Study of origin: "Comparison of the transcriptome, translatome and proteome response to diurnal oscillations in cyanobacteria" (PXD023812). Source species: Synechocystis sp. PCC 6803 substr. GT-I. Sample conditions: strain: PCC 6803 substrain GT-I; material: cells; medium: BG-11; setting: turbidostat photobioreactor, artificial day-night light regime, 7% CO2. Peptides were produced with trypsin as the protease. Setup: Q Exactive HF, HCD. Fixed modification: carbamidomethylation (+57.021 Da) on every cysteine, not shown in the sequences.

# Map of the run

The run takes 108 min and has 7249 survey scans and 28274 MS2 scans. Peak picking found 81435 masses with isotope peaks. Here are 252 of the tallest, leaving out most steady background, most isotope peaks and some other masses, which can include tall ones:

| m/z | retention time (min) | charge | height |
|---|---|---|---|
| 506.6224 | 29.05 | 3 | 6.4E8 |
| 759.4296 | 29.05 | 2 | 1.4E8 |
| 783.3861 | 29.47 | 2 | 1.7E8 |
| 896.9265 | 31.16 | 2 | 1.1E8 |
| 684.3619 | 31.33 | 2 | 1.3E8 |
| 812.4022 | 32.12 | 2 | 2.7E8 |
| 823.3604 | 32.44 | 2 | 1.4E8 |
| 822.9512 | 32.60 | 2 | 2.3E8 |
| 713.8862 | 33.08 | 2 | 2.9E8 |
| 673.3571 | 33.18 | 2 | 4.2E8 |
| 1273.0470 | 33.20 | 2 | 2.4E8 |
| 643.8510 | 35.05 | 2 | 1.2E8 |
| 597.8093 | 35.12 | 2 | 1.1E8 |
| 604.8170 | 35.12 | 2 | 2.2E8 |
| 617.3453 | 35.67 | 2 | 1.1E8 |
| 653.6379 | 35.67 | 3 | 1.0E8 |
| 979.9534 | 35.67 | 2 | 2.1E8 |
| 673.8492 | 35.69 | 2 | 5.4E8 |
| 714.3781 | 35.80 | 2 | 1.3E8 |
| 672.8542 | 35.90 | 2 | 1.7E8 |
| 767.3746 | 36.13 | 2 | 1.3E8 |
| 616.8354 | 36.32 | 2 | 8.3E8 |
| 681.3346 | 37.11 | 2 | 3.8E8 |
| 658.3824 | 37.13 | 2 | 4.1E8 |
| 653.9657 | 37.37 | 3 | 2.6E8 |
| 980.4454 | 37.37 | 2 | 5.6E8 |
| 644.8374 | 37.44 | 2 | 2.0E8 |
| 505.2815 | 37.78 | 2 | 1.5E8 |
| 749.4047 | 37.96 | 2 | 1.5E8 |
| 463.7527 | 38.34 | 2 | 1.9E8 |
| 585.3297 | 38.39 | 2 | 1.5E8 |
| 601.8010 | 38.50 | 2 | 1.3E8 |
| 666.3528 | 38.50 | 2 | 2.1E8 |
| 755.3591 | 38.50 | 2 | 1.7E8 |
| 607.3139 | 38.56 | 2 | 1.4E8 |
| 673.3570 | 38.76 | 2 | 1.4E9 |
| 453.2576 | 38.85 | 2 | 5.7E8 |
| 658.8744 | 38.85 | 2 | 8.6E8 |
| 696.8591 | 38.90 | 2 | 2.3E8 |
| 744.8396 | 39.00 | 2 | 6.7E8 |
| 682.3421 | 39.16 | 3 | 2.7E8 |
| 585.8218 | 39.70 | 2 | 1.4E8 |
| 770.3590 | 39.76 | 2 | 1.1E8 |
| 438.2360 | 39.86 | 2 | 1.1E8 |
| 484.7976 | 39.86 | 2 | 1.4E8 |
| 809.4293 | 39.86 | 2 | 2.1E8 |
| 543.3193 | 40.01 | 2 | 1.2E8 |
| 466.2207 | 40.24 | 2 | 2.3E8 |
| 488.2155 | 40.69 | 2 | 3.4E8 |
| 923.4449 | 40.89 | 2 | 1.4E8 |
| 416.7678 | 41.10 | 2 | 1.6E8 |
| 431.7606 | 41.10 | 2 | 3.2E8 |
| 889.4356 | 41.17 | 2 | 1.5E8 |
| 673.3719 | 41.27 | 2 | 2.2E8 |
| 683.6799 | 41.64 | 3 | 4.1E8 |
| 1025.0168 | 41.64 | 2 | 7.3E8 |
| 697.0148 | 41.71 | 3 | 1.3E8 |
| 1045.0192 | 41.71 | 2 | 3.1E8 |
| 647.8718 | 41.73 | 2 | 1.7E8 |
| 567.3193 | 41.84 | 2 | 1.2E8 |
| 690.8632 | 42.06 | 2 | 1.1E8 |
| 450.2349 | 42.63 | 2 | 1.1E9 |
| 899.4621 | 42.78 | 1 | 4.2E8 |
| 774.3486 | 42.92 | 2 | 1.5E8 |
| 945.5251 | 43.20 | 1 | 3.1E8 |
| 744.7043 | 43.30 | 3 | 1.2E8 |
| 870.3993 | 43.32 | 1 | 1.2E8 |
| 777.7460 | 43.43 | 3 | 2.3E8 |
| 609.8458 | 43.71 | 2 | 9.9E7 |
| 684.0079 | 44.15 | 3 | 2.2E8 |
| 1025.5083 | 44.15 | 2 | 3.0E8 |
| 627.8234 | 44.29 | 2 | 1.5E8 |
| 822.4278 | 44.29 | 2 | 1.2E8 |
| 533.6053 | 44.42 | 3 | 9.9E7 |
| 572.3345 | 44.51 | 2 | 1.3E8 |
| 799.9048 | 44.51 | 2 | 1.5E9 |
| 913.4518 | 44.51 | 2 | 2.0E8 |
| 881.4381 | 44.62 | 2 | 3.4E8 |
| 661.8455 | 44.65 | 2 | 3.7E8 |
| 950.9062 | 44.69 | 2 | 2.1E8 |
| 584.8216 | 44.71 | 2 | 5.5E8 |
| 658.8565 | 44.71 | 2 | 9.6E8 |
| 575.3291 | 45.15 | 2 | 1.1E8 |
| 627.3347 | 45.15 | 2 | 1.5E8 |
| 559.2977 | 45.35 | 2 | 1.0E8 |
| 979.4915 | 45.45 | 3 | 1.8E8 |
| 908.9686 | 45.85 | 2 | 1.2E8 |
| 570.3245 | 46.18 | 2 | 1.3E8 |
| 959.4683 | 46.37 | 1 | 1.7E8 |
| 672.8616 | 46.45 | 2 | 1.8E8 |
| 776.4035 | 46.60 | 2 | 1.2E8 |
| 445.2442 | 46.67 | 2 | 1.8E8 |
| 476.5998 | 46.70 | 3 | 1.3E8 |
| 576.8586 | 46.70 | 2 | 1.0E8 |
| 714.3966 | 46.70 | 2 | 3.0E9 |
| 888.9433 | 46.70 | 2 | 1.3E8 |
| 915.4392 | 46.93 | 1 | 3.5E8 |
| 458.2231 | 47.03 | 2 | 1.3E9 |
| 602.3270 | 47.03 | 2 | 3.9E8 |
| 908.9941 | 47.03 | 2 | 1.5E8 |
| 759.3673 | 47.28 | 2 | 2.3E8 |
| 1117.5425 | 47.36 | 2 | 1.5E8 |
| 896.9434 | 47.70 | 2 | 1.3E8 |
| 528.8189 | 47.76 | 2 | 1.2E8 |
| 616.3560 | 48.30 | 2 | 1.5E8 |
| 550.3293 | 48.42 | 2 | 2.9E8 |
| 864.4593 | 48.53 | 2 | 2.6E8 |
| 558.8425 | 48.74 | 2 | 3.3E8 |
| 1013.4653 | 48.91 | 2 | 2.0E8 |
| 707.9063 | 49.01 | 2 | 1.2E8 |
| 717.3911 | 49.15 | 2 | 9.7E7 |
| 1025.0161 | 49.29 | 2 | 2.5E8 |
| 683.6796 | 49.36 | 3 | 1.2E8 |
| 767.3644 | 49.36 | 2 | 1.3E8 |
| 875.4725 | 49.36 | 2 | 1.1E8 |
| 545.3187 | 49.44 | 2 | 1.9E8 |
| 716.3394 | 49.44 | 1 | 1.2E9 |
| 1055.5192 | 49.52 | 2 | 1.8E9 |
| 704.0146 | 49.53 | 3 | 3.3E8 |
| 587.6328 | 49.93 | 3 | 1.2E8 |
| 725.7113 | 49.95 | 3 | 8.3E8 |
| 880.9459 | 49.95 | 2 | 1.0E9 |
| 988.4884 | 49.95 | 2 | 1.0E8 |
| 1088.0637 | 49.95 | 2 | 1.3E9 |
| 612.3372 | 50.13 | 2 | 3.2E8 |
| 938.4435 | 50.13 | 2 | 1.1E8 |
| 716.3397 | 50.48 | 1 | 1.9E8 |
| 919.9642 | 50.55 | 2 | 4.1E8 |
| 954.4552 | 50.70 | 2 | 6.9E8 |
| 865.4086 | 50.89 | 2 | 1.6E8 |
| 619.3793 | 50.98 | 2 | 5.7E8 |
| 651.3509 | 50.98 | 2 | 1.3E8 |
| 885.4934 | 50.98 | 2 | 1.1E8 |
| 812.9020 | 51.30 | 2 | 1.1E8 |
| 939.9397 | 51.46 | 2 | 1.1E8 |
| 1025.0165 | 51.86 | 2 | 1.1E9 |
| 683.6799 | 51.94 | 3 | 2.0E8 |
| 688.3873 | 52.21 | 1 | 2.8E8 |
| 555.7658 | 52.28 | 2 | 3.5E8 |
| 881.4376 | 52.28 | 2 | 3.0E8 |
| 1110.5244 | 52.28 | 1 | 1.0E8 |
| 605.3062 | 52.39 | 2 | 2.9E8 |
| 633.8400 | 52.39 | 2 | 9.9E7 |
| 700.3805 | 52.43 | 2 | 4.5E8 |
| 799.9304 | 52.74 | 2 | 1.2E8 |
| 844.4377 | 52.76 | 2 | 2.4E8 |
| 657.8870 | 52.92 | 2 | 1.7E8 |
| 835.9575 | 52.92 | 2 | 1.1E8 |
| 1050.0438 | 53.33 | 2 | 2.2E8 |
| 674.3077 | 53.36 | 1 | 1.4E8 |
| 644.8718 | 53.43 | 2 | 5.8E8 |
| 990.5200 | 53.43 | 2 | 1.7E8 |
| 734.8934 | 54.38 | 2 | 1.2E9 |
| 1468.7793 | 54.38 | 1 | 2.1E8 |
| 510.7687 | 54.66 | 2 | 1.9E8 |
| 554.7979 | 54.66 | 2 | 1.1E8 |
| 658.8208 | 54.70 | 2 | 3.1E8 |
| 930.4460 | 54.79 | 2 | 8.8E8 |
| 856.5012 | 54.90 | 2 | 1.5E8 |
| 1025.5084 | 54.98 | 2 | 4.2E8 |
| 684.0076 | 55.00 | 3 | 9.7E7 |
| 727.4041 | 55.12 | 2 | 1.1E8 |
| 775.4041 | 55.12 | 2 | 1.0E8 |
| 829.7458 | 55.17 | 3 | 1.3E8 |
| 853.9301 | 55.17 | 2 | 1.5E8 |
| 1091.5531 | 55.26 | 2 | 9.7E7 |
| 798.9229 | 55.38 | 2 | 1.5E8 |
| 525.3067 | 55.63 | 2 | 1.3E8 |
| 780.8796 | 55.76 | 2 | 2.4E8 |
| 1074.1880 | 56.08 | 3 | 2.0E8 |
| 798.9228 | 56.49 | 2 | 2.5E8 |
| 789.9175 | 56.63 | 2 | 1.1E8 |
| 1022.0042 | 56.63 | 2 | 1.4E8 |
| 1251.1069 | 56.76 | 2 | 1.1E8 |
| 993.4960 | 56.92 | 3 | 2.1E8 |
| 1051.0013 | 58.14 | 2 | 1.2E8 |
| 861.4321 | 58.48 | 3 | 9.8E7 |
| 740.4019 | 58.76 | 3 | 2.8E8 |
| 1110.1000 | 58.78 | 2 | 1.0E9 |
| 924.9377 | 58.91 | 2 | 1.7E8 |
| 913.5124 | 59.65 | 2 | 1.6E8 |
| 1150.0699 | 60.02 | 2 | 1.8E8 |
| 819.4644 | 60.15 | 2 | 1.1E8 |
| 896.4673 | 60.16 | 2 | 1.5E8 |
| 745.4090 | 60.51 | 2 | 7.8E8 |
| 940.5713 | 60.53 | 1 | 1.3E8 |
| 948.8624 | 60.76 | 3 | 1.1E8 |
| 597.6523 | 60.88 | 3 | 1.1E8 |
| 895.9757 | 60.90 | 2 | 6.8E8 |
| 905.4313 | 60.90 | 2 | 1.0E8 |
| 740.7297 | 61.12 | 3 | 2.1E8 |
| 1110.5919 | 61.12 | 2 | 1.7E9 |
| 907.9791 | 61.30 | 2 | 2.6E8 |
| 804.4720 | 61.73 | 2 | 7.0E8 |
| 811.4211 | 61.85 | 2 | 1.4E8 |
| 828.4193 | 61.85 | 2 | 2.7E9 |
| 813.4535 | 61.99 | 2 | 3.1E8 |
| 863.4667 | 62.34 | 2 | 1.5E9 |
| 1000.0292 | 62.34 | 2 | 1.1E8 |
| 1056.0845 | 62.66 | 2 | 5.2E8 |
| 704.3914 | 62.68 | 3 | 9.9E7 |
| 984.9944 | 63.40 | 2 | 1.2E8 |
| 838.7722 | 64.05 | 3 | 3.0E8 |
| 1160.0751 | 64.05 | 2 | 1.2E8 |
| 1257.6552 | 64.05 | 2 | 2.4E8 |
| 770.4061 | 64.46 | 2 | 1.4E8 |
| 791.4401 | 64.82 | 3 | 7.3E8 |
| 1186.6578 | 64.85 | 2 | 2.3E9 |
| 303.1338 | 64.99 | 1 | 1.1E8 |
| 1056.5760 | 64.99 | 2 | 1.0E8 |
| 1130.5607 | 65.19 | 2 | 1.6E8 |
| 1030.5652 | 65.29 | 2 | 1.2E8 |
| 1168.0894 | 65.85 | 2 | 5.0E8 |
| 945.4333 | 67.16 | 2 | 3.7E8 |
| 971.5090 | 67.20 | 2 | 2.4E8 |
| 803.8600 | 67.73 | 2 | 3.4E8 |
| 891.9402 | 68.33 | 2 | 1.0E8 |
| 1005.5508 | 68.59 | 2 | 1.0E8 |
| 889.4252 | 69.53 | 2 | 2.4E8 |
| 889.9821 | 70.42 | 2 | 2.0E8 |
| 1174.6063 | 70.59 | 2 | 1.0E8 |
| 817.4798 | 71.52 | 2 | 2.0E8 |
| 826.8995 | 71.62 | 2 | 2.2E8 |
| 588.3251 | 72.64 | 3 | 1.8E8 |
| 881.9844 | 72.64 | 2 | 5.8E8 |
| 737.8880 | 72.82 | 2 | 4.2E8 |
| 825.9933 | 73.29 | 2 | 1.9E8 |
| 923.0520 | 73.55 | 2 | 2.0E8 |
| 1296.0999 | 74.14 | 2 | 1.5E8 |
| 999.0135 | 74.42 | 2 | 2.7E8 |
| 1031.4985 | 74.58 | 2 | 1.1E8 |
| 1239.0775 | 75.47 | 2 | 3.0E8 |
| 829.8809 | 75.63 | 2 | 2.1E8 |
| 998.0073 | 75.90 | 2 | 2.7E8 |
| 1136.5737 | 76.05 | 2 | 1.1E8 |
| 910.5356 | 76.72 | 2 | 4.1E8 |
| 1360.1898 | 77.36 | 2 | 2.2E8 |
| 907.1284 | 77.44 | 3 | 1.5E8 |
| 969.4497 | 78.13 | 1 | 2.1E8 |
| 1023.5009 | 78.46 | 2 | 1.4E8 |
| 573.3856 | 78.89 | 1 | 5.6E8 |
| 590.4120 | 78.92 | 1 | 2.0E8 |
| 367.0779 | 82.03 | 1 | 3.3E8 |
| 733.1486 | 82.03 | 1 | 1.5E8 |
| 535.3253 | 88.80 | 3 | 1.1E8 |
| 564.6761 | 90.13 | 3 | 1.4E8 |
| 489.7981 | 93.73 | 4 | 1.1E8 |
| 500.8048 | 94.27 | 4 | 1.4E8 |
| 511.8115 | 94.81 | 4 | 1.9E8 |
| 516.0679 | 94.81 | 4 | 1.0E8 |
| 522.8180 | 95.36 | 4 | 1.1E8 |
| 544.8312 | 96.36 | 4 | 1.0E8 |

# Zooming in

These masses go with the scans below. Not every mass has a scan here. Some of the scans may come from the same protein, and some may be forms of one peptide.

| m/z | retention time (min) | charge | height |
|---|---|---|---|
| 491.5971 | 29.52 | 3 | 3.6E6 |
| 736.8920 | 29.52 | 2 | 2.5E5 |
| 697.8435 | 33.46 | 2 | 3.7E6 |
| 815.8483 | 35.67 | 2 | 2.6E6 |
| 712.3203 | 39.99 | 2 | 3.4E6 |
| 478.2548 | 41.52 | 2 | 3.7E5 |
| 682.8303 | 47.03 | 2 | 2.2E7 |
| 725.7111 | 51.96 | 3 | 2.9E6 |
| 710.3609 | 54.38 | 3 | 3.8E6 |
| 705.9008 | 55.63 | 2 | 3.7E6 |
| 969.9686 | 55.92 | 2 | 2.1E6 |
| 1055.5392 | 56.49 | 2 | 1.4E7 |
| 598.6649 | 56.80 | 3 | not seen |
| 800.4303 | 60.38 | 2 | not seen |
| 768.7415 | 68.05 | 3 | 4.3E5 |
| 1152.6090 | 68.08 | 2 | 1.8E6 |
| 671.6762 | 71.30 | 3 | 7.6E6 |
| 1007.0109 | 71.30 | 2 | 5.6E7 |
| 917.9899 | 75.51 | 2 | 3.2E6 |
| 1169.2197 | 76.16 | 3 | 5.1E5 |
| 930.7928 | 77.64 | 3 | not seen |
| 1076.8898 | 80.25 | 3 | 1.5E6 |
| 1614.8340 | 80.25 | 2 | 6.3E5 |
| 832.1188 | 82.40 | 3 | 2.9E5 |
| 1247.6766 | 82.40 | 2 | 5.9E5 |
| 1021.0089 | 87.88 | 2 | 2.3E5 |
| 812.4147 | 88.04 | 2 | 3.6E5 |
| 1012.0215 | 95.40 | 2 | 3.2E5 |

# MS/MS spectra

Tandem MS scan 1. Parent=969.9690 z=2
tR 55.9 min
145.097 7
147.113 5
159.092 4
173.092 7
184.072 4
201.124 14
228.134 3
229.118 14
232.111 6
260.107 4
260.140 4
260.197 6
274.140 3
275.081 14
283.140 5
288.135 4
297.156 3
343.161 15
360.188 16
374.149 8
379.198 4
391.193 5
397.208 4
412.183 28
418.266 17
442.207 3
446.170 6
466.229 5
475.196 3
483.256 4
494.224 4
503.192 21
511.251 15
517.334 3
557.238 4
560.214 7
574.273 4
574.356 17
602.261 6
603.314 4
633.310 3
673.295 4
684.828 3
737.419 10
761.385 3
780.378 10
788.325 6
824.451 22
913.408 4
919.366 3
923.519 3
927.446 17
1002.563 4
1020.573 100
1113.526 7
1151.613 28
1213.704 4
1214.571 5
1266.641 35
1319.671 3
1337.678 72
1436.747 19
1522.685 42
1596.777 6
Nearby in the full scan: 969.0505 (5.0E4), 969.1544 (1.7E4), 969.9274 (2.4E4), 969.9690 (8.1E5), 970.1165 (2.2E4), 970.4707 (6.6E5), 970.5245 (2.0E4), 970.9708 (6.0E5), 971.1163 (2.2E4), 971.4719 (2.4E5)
Annotation:
mz,ion
147.113,y1 +K
260.197,y2 +L
418.266,y4 +SA
517.334,y5 +V
574.356,y6 +G
737.419,y7 +Y
824.451,y8 +S
923.519,y9 +V
1020.573,y10 +P
1151.613,y11 +M
1266.641,y12 +D
1337.678,y13 +A
1436.747,y14 +V
1596.777,y15 +C
229.118,b2 +DL
343.161,b3 +N
503.192,b4 +C
602.261,b5 +V
673.295,b6 +A
788.325,b7 +D
919.366,b8 +M
1002.563,y10-H2O
1319.671,y13-H2O
201.124,a2
475.196,a4
228.134,internal LN
232.111,internal CV-CO
260.107,internal CV
275.081,internal NC
374.149,internal NCV
446.170,internal CVAD
603.314,internal PVSYGV
Sequence: DLNCVADMPVSYGVSALK
Reliability: 0.99

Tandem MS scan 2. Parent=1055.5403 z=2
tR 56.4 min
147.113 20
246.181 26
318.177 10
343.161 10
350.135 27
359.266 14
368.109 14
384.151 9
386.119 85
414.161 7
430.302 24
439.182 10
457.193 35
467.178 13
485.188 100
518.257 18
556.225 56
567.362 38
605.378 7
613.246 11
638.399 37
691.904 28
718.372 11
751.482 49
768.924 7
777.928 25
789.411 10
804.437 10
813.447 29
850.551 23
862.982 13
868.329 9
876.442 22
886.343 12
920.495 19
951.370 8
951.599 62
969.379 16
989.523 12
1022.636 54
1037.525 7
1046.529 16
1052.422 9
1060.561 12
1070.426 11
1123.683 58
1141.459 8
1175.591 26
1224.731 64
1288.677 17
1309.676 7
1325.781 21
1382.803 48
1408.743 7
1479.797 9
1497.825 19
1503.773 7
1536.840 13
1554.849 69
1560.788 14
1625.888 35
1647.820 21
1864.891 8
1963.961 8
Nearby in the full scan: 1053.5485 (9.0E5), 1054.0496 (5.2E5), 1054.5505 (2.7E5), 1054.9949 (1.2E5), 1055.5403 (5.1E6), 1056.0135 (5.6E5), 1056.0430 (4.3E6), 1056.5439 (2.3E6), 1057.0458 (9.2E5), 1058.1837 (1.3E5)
Annotation: none made
Sequence: no confident match
A peptide near this m/z would explain some peaks: GEYLSGSQLDALSATVAEGNK/2 at m/z 1055.52, with y1 147.113, y3 318.177, b3 350.135, y5 518.257, y7 718.372, y8 789.411, y9 876.442, y10 989.523, y11 1060.561, y12 1175.591, y13 1288.677, y15 1503.773, y16 1560.788, y17 1647.820

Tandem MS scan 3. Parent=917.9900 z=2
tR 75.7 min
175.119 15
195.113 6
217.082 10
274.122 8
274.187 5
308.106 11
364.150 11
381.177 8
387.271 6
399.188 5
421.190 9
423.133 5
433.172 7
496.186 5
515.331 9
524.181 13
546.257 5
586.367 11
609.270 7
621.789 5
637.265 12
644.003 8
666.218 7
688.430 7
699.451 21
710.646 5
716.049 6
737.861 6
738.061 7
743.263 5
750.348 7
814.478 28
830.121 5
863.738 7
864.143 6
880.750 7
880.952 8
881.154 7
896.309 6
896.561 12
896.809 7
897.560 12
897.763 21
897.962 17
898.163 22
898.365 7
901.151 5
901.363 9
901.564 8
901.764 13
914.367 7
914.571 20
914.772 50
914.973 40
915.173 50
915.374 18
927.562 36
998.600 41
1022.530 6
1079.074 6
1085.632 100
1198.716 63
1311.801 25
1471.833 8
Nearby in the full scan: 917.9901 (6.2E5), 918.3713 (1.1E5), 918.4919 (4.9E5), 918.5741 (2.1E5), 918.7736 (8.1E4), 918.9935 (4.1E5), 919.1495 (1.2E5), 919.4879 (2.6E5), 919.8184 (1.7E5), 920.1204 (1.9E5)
Annotation:
mz,ion
175.119,y1 +R
274.187,y2 +V
387.271,y3 +L
515.331,y4 +Q
586.367,y5 +A
699.451,y6 +L
814.478,y7 +D
927.562,y8 +L
998.600,y9 +A
1085.632,y10 +S
1198.716,y11 +L
1311.801,y12 +L
1471.833,y13 +C
217.082,b2 +TD
364.150,b3 +F
524.181,b4 +C
637.265,b5 +L
750.348,b6 +L
496.186,a4
609.270,a5
274.122,internal CL
308.106,internal FC
421.190,internal FCL
423.133,internal DFC
Sequence: TDFCLLSALDLAQLVR
Reliability: 0.99

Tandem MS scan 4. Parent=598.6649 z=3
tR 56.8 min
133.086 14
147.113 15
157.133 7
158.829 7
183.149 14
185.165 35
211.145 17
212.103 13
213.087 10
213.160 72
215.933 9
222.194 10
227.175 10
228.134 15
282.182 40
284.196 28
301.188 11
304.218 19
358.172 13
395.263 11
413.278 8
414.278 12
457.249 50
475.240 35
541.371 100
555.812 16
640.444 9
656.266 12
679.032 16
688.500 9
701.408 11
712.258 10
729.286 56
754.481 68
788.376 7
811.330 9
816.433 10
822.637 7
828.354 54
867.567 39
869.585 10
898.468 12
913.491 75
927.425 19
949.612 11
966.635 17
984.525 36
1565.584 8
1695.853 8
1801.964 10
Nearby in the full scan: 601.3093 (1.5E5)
Annotation:
mz,ion
147.113,y1 +K
541.371,y5
640.444,y6 +V
754.481,y7 +N
867.567,y8 +I
966.635,y9 +V
212.103,b2 +NP
729.286,b6
828.354,b7 +V
927.425,b8 +V
949.612,y9-NH3
712.258,b6-NH3
811.330,b7-NH3
282.182,internal PLA
395.263,internal PLAI
Sequence: NPEMQEVVINVPLAIK
Reliability: 0.99
Likely interfering peptide: VLAPDLLGWGR/2 at m/z 598.84, with b2 213.160, b3 284.196, y4 475.240, y6 701.408, y7 816.433, y8 913.491, y9 984.525

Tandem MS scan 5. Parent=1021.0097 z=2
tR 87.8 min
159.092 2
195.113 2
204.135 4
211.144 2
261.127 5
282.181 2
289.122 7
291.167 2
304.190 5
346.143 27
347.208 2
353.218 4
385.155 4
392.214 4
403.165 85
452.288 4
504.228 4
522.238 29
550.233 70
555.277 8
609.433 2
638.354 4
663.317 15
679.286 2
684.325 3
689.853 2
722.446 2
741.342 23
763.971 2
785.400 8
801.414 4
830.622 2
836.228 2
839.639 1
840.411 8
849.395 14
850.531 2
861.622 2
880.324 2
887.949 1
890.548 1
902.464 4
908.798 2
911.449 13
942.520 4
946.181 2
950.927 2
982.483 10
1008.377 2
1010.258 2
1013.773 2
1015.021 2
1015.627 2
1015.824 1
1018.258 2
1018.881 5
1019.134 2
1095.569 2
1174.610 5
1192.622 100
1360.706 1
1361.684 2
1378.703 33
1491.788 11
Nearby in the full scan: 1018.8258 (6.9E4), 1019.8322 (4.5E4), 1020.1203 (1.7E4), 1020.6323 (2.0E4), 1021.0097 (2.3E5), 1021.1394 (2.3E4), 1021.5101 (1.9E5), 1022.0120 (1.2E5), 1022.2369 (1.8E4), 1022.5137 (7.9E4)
Annotation:
mz,ion
204.135,y2 +GK
291.167,y3 +S
392.214,y4 +T
555.277,y5 +Y
684.325,y6 +E
741.342,y7 +G
840.411,y8 +V
911.449,y9 +A
982.483,y10 +A
1095.569,y11 +L
1192.622,y12 +P
1378.703,y13 +W
689.853,y13++
1491.788,y14 +L
289.122,b2 +(fo)-M(ox)L
346.143,b3 +G
403.165,b4 +G
550.233,b5 +F
663.317,b6 +L
849.395,b7 +W
1174.610,y12-H2O
1361.684,y13-NH3
385.155,b4-H2O
785.400,b7-CH4SO
261.127,a2
522.238,a5
211.144,internal PL
282.181,internal PLA
353.218,internal PLAA
452.288,internal PLAAV
159.092,immonium W
Sequence: (fo)-M(ox)LGGFLWPLAAVGEYTSGK
Reliability: 0.90

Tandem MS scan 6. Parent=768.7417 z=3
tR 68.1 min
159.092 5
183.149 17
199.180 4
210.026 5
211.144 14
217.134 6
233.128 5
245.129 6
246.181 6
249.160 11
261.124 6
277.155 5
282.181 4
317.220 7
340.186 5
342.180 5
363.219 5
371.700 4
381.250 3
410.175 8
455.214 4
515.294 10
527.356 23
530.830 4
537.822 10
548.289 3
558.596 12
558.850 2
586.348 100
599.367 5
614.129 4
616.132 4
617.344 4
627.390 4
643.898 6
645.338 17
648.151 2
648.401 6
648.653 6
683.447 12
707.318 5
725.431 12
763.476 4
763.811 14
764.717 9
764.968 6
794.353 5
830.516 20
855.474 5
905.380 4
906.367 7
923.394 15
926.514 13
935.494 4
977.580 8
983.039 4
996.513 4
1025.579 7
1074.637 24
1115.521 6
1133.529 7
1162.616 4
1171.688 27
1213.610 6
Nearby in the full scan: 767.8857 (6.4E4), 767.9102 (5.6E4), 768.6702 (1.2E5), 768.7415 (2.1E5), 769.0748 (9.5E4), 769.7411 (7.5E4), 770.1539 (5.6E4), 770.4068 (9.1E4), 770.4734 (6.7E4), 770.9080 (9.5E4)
Annotation:
mz,ion
246.181,y2 +VK
317.220,y3 +A
527.356,y5 +PI
683.447,y7 +GV
830.516,y8 +F
977.580,y9 +F
1074.637,y10 +P
537.822,y10++
1171.688,y11 +P
586.348,y11++
277.155,b2 +YL
707.318,b7
794.353,b8 +S
923.394,b9 +E
1133.529,b11 +PL
905.380,b9-H2O
906.367,b9-NH3
1115.521,b11-H2O
249.160,a2
183.149,internal PL-CO
211.144,internal PL
217.134,internal PF-CO
245.129,internal PF
282.181,internal PIA
340.186,internal EPL
342.180,internal PPF
381.250,internal VPIA
548.289,internal PFFGV
645.338,internal PPFFGV
Sequence: YLAGMGNSEPLPPFFGVPIAVK
Reliability: 0.99

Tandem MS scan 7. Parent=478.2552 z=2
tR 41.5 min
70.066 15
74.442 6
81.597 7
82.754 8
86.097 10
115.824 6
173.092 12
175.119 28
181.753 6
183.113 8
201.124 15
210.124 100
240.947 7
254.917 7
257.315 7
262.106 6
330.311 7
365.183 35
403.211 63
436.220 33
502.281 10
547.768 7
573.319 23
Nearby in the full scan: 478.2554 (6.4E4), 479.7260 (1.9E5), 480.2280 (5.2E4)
Annotation:
mz,ion
175.119,y1 +R
403.211,y3 +PM
502.281,y4 +V
573.319,y5 +A
365.183,b4-H2O
436.220,b5-H2O
183.113,a2
173.092,internal AT
70.066,immonium P
Sequence: (pyro)-QVATAVPMR
Reliability: 0.99

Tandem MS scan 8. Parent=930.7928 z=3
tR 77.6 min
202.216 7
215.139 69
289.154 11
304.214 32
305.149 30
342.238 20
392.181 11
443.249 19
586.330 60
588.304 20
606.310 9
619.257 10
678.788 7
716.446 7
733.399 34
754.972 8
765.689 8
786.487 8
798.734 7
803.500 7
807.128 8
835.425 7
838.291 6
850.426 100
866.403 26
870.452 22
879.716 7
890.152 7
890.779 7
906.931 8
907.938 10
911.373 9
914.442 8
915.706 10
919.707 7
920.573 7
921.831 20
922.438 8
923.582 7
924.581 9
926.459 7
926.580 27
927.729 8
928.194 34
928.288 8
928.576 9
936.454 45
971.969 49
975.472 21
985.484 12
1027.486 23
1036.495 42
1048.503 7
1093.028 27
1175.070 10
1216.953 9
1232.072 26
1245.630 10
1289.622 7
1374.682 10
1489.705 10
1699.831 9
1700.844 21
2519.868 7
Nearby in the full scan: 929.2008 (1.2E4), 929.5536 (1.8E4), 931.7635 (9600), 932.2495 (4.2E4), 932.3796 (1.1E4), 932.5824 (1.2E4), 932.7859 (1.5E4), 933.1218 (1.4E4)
Annotation:
mz,ion
586.330,y5
733.399,y6 +F
870.452,y7 +H
985.484,y8 +D
1245.630,y10 +FL
1374.682,y11 +E
1489.705,y12 +D
1699.831,y14 +PL
850.426,y14++
907.938,y15++ +D
936.454,y16++ +G
971.969,y17++ +A
1036.495,y18++ +E
1093.028,y19++ +L
1232.072,y21++ +DY
215.139,b2 +TL
443.249,b4 +LD
606.310,b5 +Y
1027.486,y18-H2O++
588.304,b5-H2O
392.181,internal LDY
Sequence: TLLDYLEAGDPLDEFLDHFPSVQR
Reliability: 0.99

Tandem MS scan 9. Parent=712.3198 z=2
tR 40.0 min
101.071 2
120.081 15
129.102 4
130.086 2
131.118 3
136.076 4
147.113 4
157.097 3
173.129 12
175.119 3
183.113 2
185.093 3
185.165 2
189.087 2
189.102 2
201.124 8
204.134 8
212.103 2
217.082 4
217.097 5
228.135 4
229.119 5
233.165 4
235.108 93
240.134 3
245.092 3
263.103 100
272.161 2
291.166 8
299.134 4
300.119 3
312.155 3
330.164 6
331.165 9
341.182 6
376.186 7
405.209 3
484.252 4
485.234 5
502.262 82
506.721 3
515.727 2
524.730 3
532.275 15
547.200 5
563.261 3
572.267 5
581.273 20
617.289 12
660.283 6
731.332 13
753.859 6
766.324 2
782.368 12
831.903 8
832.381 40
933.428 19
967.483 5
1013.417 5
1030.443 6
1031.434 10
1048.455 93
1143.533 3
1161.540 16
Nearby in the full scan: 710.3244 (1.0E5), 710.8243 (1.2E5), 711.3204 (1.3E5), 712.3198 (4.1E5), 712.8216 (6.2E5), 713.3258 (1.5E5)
Annotation:
mz,ion
147.113,y1 +K
204.134,y2 +G
291.166,y3 +S
405.209,y4 +N
502.262,y5 +P
617.289,y6 +D
731.332,y7 +N
832.381,y8 +T
933.428,y9 +T
1048.455,y10 +N(deam)
524.730,y10++
1161.540,y11 +L
581.273,y11++
263.103,b2 +N(deam)F
376.186,b3 +L
129.102,y1-H2O
130.086,y1-NH3
484.252,y5-H2O
485.234,y5-NH3
1030.443,y10-H2O
1031.434,y10-NH3
515.727,y10-H2O++
1143.533,y11-H2O
572.267,y11-H2O++
245.092,b2-H2O
235.108,a2
189.087,internal N(deam)T-CO
201.124,internal LN(deam)-CO
212.103,internal PN
217.082,internal N(deam)T
229.119,internal LN(deam)
299.134,internal PNS
312.155,internal LN(deam)T-H2O
330.164,internal LN(deam)T
120.081,immonium F
Sequence: N(deam)FLN(deam)TTNDPNSGK
Reliability: 0.98

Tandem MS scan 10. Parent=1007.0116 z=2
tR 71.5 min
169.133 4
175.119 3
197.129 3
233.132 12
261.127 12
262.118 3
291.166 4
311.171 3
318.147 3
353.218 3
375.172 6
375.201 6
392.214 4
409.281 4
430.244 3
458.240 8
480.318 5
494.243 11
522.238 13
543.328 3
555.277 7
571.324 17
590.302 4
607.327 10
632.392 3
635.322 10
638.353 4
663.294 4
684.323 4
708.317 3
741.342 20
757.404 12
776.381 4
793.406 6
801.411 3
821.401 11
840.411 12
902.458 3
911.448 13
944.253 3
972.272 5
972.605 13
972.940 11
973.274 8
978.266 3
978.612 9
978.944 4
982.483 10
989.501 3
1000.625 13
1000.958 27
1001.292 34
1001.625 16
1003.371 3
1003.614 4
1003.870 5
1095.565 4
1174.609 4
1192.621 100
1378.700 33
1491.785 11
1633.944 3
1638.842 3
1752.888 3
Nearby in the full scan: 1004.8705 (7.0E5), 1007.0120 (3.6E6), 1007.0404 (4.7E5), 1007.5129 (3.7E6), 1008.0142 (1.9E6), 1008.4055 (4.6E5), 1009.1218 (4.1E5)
Against scan 5, the neutral mass is about 28.00 Da lighter. Recurring here: that scan's y7, y8, y9, y10, y11, y12, y13 and y14. Shifted by that mass: that scan's b2 to 261.127, b3 to 318.147, b4 to 375.172, b5 to 522.238, b6 to 635.322.
Annotation:
mz,ion
291.166,y3 +SGK
392.214,y4 +T
555.277,y5 +Y
684.323,y6 +E
741.342,y7 +G
840.411,y8 +V
911.448,y9 +A
982.483,y10 +A
1095.565,y11 +L
1192.621,y12 +P
1378.700,y13 +W
1491.785,y14 +L
1638.842,y15 +F
1752.888,y17 +GG
261.127,b2 +M(ox)L
318.147,b3 +G
375.172,b4 +G
522.238,b5 +F
635.322,b6 +L
821.401,b7 +W
1174.609,y12-H2O
197.129,b2-CH4SO
311.171,b4-CH4SO
458.240,b5-CH4SO
571.324,b6-CH4SO
757.404,b7-CH4SO
233.132,a2
494.243,a5
607.327,a6
793.406,a7
262.118,internal GGF
353.218,internal PLAA
375.201,internal LGGF
Sequence: M(ox)LGGFLWPLAAVGEYTSGK
Reliability: 0.99

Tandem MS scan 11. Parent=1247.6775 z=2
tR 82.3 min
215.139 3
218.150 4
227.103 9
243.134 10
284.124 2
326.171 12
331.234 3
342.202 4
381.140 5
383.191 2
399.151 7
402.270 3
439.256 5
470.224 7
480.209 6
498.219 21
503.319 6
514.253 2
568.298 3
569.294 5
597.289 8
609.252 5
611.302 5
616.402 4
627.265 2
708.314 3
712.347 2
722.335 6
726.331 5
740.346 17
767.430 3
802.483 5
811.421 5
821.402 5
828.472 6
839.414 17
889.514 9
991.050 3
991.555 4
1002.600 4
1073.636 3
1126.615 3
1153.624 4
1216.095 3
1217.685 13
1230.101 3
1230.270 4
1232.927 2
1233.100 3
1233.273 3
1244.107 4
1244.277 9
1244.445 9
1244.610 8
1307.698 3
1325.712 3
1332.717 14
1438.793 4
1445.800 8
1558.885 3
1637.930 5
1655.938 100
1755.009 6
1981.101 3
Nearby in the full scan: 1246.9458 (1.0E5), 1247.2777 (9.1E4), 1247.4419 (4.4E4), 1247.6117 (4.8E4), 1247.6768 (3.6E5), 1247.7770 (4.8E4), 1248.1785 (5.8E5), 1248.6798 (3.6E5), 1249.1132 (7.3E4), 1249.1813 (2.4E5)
Annotation:
mz,ion
218.150,y2 +AK
331.234,y3 +I
402.270,y4 +A
503.319,y5 +T
616.402,y6 +L
802.483,y7 +W
889.514,y8 +S
1002.600,y9 +L
1073.636,y10 +A
1217.685,y12 +GS
1332.717,y13 +D
1445.800,y14 +L
1558.885,y15 +L
1655.938,y16 +P
828.472,y16++
1755.009,y17 +V
1981.101,y19 +PE
991.050,y19++
1126.615,y22++ +VN(deam)G
243.134,b2 +IE
342.202,b3 +V
514.253,b5 +N(deam)G
611.302,b6 +P
740.346,b7 +E
839.414,b8 +V
1637.930,y16-H2O
722.335,b7-H2O
821.402,b8-H2O
215.139,a2
712.347,a7
811.421,a8
227.103,internal PE
284.124,internal GPE
326.171,internal PEV
383.191,internal GPEV
399.151,internal N(deam)GPE
439.256,internal EVPL
991.555,y19++ isotope
Sequence: IEVN(deam)GPEVPLLDGSALSWLTAIAK
Reliability: 0.95

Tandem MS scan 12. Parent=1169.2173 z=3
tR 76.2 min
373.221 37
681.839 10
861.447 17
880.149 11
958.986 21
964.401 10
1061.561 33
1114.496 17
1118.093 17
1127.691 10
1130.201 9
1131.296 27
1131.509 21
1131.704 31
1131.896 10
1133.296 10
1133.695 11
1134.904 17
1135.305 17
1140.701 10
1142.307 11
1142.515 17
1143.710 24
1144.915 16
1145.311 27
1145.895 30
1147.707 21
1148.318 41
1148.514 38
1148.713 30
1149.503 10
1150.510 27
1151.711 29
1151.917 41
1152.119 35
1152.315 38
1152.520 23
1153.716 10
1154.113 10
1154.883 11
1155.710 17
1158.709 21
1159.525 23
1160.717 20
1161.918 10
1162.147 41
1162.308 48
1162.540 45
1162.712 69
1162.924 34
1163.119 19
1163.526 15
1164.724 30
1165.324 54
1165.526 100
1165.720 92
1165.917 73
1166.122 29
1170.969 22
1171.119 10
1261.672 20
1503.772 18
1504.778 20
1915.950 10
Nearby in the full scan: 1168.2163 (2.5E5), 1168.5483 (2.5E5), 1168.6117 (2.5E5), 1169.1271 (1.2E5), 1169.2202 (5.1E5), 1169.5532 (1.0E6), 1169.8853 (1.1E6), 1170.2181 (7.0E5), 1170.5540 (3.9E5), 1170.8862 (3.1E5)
Annotation:
mz,ion
373.221,y3 +PTR
1061.561,y9
1261.672,y11 +SL
1503.772,y14 +GGQ
1915.950,y17 +PEW
1163.526,precursor-NH3+++
1504.778,y14 isotope
Sequence: IIESN(deam)GWQWSDCLPEWGGQSLGEIFLEPTR
Reliability: 0.55
Could also be: something unlisted (confidence 0.45)

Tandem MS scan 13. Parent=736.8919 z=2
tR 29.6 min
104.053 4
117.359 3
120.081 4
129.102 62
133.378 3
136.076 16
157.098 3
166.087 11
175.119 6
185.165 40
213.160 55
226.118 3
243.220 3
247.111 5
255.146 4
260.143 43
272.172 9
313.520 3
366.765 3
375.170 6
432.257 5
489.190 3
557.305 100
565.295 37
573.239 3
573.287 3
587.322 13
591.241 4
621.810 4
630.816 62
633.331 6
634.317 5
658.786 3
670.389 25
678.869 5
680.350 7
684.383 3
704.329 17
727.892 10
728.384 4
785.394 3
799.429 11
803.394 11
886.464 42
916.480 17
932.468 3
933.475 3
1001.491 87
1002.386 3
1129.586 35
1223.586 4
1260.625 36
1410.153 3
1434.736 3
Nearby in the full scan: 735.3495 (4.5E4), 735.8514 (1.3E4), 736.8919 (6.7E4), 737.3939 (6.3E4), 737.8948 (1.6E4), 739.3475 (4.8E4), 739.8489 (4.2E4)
Annotation:
mz,ion
175.119,y1 +R
272.172,y2 +P
557.305,y5 +PTS
670.389,y6 +I
799.429,y7 +E
886.464,y8 +S
1001.491,y9 +D
1129.586,y10 +K
565.295,y10++
1260.625,y11 +M
630.816,y11++
680.350,y12++ +V
213.160,b2 +LV
587.322,b5 +MKD
803.394,b7 +SE
916.480,b8 +I
255.146,y2-NH3
621.810,y11-H2O++
785.394,b7-H2O
185.165,a2
727.892,precursor-H2O++
728.384,precursor-NH3++
260.143,internal MK
375.170,internal MKD
104.053,immonium M
Sequence: LVMKDSEIPTSPR
Reliability: 0.99

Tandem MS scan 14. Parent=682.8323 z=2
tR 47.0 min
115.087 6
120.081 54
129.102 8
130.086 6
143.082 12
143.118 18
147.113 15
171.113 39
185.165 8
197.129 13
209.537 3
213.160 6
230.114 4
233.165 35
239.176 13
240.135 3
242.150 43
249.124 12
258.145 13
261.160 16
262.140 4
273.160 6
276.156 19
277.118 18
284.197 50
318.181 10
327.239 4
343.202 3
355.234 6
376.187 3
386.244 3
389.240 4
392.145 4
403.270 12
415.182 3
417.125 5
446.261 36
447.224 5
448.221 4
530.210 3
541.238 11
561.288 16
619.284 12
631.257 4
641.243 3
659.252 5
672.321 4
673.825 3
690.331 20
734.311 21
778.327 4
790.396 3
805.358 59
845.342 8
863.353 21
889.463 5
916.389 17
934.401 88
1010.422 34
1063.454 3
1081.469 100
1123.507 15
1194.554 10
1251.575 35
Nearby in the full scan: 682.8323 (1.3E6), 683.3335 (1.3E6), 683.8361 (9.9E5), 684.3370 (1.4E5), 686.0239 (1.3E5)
Annotation:
mz,ion
147.113,y1 +K
276.156,y2 +E
389.240,y3 +I
446.261,y4 +G
561.288,y5 +D
690.331,y6 +E
805.358,y7 +D
934.401,y8 +E
1081.469,y9 +F
541.238,y9++
1194.554,y10 +L
1251.575,y11 +G
171.113,b2 +LG
284.197,b3 +L
129.102,y1-H2O
130.086,y1-NH3
258.145,y2-H2O
672.321,y6-H2O
916.389,y8-H2O
1063.454,y9-H2O
143.118,a2
673.825,precursor-H2O++
233.165,internal LF-CO
249.124,internal FE-CO
261.160,internal LF
277.118,internal FE
318.181,internal GLF
392.145,internal FED
415.182,internal EDGI
417.125,internal DEDG
447.224,internal GLFE
120.081,immonium F
Sequence: LGLFEDEDGIEK
Reliability: 0.99

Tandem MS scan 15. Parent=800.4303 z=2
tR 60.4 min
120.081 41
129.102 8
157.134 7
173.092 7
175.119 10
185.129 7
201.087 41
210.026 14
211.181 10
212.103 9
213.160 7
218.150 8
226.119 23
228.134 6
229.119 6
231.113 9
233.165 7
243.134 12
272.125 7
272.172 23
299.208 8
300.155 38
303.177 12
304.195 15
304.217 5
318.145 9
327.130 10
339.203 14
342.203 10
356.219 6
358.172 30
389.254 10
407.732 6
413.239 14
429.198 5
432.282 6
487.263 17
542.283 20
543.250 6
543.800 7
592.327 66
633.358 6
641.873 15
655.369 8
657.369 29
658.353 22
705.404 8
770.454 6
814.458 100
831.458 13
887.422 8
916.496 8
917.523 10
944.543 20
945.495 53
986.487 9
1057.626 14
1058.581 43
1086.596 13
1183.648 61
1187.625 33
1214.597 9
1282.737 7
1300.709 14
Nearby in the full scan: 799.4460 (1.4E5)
Annotation:
mz,ion
175.119,y1 +R
272.172,y2 +P
814.458,y7
407.732,y7++
945.495,y8 +M
1058.581,y9 +I
1187.625,y10 +E
1300.709,y11 +L
201.087,b2 +AE
300.155,b3 +V
413.239,b4 +L
542.283,b5 +E
655.369,b6 +I
173.092,a2
213.160,internal VL
226.119,internal PQ
229.119,internal EV
243.134,internal LE
342.203,internal EVL
356.219,internal LEI
487.263,internal LEIM
120.081,immonium F
Sequence: AEVLEIMPQGFLPR
Reliability: 0.99

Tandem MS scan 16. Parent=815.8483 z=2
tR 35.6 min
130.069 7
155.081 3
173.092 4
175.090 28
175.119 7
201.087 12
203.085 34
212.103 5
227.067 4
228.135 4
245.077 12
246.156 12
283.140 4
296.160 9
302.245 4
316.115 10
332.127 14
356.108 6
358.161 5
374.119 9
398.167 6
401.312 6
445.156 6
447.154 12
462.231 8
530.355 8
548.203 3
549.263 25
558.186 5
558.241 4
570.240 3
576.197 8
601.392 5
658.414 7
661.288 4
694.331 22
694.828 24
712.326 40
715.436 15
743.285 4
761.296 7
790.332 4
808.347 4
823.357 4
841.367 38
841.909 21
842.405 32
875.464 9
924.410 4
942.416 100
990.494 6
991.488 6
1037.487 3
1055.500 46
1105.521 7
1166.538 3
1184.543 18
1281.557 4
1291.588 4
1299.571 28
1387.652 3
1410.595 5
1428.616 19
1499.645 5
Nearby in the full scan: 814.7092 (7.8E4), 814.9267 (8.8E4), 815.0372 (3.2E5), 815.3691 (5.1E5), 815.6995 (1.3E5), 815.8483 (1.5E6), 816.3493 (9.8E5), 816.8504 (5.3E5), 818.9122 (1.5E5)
Annotation:
mz,ion
175.119,y1 +R
246.156,y2 +A
462.231,y4 +SE
549.263,y5 +S
712.326,y6 +Y
841.367,y7 +E
942.416,y8 +T
1055.500,y9 +L
1184.543,y10 +E
1299.571,y11 +D
1428.616,y12 +E
1499.645,y13 +A
203.085,b2 +MA
332.127,b3 +E
447.154,b4 +D
576.197,b5 +E
790.332,b7 +LT
823.357,y7-H2O
924.410,y8-H2O
1037.487,y9-H2O
1166.538,y10-H2O
1281.557,y11-H2O
1410.595,y12-H2O
558.186,b5-H2O
175.090,a2
548.203,a5
173.092,internal AE-CO
201.087,internal AE
227.067,internal ED-H2O
245.077,internal ED
316.115,internal AED
356.108,internal EDE-H2O
358.161,internal DEL
374.119,internal EDE
445.156,internal AEDE
Sequence: MAEDELTEYSSEAR
Reliability: 0.99

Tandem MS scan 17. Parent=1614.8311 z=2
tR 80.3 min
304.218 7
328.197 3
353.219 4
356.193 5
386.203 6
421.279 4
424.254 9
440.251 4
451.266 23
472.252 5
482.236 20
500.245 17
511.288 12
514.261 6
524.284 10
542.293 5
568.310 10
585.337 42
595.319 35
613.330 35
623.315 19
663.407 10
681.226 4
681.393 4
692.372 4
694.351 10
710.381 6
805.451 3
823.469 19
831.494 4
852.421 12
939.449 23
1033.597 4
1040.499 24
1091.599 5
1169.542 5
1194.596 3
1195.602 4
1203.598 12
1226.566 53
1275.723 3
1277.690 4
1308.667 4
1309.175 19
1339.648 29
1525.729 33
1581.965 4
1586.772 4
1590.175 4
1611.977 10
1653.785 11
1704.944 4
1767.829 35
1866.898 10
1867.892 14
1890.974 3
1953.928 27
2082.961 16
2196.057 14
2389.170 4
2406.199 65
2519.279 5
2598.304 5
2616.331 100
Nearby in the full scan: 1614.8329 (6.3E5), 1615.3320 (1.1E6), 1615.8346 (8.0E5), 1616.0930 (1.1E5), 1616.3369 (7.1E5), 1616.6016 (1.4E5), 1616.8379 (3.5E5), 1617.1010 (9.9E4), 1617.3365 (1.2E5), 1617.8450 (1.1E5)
Annotation:
mz,ion
451.266,y3 +YLR
623.315,y5 +GD
694.351,y6 +A
852.421,y8 +GT
939.449,y9 +S
1040.499,y10 +T
1169.542,y11 +E
1226.566,y12 +G
1339.648,y13 +L
1525.729,y14 +W
1653.785,y15 +Q
1767.829,y16 +N
1866.898,y17 +V
1953.928,y18 +S
2082.961,y19 +E
2196.057,y20 +L
2406.199,y22 +PL
1203.598,y22++
2519.279,y23 +L
2616.331,y24 +P
1308.667,y24++
356.193,b5
500.245,b7 +SG
613.330,b8 +I
710.381,b9 +P
823.469,b10 +L
1033.597,b12 +PL
1275.723,b14 +LE
2389.170,y22-NH3
1194.596,y22-H2O++
2598.304,y24-H2O
482.236,b7-H2O
595.319,b8-H2O
692.372,b9-H2O
805.451,b10-H2O
328.197,a5
472.252,a7
585.337,a8
421.279,internal IPLP
663.407,internal PLPLLE
1867.892,y17 isotope
Sequence: AGVGASGIPLPLLESVNQWLGETSGTAGDYLR
Reliability: 0.99

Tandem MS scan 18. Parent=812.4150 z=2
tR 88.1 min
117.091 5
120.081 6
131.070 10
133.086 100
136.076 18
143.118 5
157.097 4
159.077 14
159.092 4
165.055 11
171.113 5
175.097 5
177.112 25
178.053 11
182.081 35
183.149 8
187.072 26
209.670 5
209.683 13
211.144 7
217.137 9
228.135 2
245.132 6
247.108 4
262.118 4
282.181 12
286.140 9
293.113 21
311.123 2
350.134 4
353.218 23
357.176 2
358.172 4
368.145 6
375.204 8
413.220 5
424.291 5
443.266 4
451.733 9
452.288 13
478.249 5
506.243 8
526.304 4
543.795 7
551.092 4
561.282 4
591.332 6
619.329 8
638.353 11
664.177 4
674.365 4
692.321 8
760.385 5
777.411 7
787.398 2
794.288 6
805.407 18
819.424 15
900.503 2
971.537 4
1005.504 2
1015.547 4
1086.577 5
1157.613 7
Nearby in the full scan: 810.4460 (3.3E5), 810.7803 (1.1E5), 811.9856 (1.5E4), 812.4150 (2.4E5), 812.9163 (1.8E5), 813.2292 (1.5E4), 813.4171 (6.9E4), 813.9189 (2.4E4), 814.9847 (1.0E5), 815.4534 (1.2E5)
Annotation:
mz,ion
182.081,y1 +Y
311.123,y2 +E
368.145,y3 +G
819.424,y8
1005.504,y9 +W
245.132,b2 +ML
506.243,b5 +GGF
619.329,b6 +L
805.407,b7 +W
1015.547,b9 +PL
1086.577,b10 +A
1157.613,b11 +A
293.113,y2-H2O
350.134,y3-H2O
787.398,b7-H2O
217.137,a2
478.249,a5
591.332,a6
777.411,a7
228.135,internal LGG
262.118,internal GGF
282.181,internal PLA
286.140,internal VGE
353.218,internal PLAA
357.176,internal AVGE
375.204,internal LGGF
452.288,internal PLAAV
120.081,immonium F
136.076,immonium Y
159.092,immonium W
Sequence: MLGGFLWPLAAVGEY
Reliability: 0.99

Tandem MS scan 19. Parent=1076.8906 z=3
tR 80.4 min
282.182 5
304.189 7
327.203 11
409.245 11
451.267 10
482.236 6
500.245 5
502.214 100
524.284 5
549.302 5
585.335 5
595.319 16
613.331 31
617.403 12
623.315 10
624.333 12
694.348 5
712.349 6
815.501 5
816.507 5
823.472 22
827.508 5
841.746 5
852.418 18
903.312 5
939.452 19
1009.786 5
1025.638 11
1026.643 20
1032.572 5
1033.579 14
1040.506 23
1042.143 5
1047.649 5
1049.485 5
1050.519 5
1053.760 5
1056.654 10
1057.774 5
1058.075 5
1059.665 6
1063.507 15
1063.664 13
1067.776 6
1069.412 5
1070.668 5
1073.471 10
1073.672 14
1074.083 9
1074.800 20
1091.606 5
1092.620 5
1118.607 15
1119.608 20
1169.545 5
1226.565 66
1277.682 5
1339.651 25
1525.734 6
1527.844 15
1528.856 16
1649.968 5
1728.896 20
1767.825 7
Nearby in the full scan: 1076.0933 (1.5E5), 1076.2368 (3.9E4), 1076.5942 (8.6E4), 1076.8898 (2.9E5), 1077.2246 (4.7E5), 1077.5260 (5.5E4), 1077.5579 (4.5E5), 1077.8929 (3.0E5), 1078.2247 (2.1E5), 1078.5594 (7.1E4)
Same neutral mass as scan 17, in a different charge state and at about the same time. The peaks in common include scan 17's y8, y9, y10, y11, y12, y13, y14 and y16.
Annotation:
mz,ion
451.267,y3 +YLR
623.315,y5 +GD
694.348,y6 +A
852.418,y8 +GT
939.452,y9 +S
1040.506,y10 +T
1169.545,y11 +E
1226.565,y12 +G
1339.651,y13 +L
1525.734,y14 +W
1767.825,y16 +NQ
500.245,b7
613.331,b8 +I
823.472,b10 +PL
482.236,b7-H2O
595.319,b8-H2O
585.335,a8
Sequence: AGVGASGIPLPLLESVNQWLGETSGTAGDYLR
Reliability: 0.90

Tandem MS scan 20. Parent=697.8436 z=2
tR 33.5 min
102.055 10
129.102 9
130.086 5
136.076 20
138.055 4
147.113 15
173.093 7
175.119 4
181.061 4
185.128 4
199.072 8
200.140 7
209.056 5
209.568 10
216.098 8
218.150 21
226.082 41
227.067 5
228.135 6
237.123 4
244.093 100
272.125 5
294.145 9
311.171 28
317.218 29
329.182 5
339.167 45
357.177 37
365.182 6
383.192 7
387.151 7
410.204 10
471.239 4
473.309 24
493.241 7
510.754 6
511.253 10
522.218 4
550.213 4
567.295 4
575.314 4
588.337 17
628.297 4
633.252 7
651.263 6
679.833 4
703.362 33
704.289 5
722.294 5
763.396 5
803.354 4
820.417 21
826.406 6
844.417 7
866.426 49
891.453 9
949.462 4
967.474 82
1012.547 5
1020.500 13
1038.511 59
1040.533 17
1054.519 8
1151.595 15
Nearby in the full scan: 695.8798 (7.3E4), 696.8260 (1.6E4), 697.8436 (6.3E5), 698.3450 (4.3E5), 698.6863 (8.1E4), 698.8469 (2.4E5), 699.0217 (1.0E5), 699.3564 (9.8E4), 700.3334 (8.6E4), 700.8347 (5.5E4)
Annotation:
mz,ion
147.113,y1 +K
218.150,y2 +A
317.218,y3 +V
473.309,y5 +GV
588.337,y6 +D
703.362,y7 +D
866.426,y8 +Y
967.474,y9 +T
1038.511,y10 +A
1151.595,y11 +L
244.093,b2 +EN
357.177,b3 +L
129.102,y1-H2O
130.086,y1-NH3
200.140,y2-H2O
949.462,y9-H2O
1020.500,y10-H2O
510.754,y10-H2O++
567.295,y11-H2O++
226.082,b2-H2O
227.067,b2-NH3
339.167,b3-H2O
410.204,b4-H2O
511.253,b5-H2O
102.055,a1
216.098,a2
329.182,a3
173.093,internal AT
185.128,internal LA
228.135,internal NL
272.125,internal DGV
387.151,internal DDGV
136.076,immonium Y
Sequence: ENLATYDDGVVAK
Reliability: 0.99

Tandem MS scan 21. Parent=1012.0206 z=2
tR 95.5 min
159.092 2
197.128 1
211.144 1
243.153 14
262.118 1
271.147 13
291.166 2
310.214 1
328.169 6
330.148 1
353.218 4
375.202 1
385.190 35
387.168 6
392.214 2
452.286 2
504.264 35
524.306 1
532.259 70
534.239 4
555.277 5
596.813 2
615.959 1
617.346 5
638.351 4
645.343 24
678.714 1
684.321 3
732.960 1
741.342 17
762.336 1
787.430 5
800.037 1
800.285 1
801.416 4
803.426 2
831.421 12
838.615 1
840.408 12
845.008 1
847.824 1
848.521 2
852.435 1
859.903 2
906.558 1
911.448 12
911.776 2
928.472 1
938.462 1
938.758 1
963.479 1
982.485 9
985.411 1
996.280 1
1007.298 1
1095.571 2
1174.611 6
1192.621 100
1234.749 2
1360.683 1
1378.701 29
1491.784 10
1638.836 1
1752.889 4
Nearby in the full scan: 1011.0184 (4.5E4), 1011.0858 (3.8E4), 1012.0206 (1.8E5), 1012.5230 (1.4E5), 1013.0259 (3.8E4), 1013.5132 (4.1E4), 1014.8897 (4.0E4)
Relative to scan 10, this peptide measures about 10.02 Da heavier. Shared peaks include that scan's y8, y9, y10, y11, y12, y13, y14 and y17. Shifted by that mass: scan 10's b2 to 271.147, b3 to 328.169, b4 to 385.190, b5 to 532.259, b6 to 645.343.
Annotation:
mz,ion
291.166,y3 +SGK
392.214,y4 +T
555.277,y5 +Y
684.321,y6 +E
741.342,y7 +G
840.408,y8 +V
911.448,y9 +A
982.485,y10 +A
1095.571,y11 +L
1192.621,y12 +P
596.813,y12++
1378.701,y13 +W
1491.784,y14 +L
1752.889,y17 +GGF
271.147,b2 +(+26)-ML
328.169,b3 +G
385.190,b4 +G
532.259,b5 +F
645.343,b6 +L
831.421,b7 +W
928.472,b8 +P
1174.611,y12-H2O
1360.683,y13-H2O
243.153,a2
504.264,a5
617.346,a6
803.426,a7
211.144,internal PL
262.118,internal GGF
353.218,internal PLAA
375.202,internal LGGF
452.286,internal PLAAV
159.092,immonium W
Sequence: (+26)-MLGGFLWPLAAVGEYTSGK
Reliability: 0.90

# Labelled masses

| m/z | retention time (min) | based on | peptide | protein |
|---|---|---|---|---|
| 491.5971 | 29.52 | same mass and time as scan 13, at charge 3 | LVMKDSEIPTSPR | psaF |
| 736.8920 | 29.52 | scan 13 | LVMKDSEIPTSPR | psaF |
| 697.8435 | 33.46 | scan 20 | ENLATYDDGVVAK | sll0828 |
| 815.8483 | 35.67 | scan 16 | MAEDELTEYSSEAR | Sll1381 protein (P74161) |
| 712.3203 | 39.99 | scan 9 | N(deam)FLN(deam)TTNDPNSGK | psaF |
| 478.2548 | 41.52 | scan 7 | (pyro)-QVATAVPMR | pilM |
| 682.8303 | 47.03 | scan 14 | LGLFEDEDGIEK | pilM |
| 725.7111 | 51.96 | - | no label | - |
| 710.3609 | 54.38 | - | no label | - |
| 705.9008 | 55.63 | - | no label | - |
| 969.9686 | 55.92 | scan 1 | DLNCVADMPVSYGVSALK | sll0828 |
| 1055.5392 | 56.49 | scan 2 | no label | - |
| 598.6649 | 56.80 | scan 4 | NPEMQEVVINVPLAIK | psaF |
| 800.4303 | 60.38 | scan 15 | AEVLEIMPQGFLPR | Sll1381 protein (P74161) |
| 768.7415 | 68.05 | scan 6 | YLAGMGNSEPLPPFFGVPIAVK | sll0828 |
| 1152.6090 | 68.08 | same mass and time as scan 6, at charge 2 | YLAGMGNSEPLPPFFGVPIAVK | sll0828 |
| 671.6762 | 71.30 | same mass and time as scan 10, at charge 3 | M(ox)LGGFLWPLAAVGEYTSGK | psaF |
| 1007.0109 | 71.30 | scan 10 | M(ox)LGGFLWPLAAVGEYTSGK | psaF |
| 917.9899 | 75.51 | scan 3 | TDFCLLSALDLAQLVR | sll0828 |
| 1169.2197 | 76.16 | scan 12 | IIESN(deam)GWQWSDCLPEWGGQSLGEIFLEPTR (uncertain) | purM, if the peptide is right |
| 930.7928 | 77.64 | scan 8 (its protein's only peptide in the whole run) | TLLDYLEAGDPLDEFLDHFPSVQR | Ssl8008 protein (Q6ZE84) (rests on one peptide) |
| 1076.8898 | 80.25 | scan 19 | AGVGASGIPLPLLESVNQWLGETSGTAGDYLR | sll0828 |
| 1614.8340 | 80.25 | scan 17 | AGVGASGIPLPLLESVNQWLGETSGTAGDYLR | sll0828 |
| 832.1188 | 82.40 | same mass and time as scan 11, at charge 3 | IEVN(deam)GPEVPLLDGSALSWLTAIAK | lpxC |
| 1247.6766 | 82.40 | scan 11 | IEVN(deam)GPEVPLLDGSALSWLTAIAK | lpxC |
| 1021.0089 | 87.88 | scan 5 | (fo)-M(ox)LGGFLWPLAAVGEYTSGK | psaF |
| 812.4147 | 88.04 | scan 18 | MLGGFLWPLAAVGEY | psaF |
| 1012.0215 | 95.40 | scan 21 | (+26)-MLGGFLWPLAAVGEYTSGK | psaF |

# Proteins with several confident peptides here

- Scans 1, 3, 6, 17, 19 and 20: 5 peptides of Putative amidase (sll0828, Q55424). These scans cover residues 40-55, 100-152 and 356-387 of its 506 residues.
- Scans 4, 5, 9, 10, 13, 18 and 21: 5 peptides of Photosystem I reaction center subunit III (psaF, P29256). These scans cover residues 44-56, 117-132 and 134-165 of its 165 residues.
- Scans 7 and 14: 2 peptides of Membrane protein (pilM, P74186). These scans cover residues 80-88 and 133-144 of its 367 residues.
- Scans 15 and 16: 2 peptides of Sll1381 protein (sll1381, P74161). These scans cover residues 10-23 and 46-59 of its 137 residues.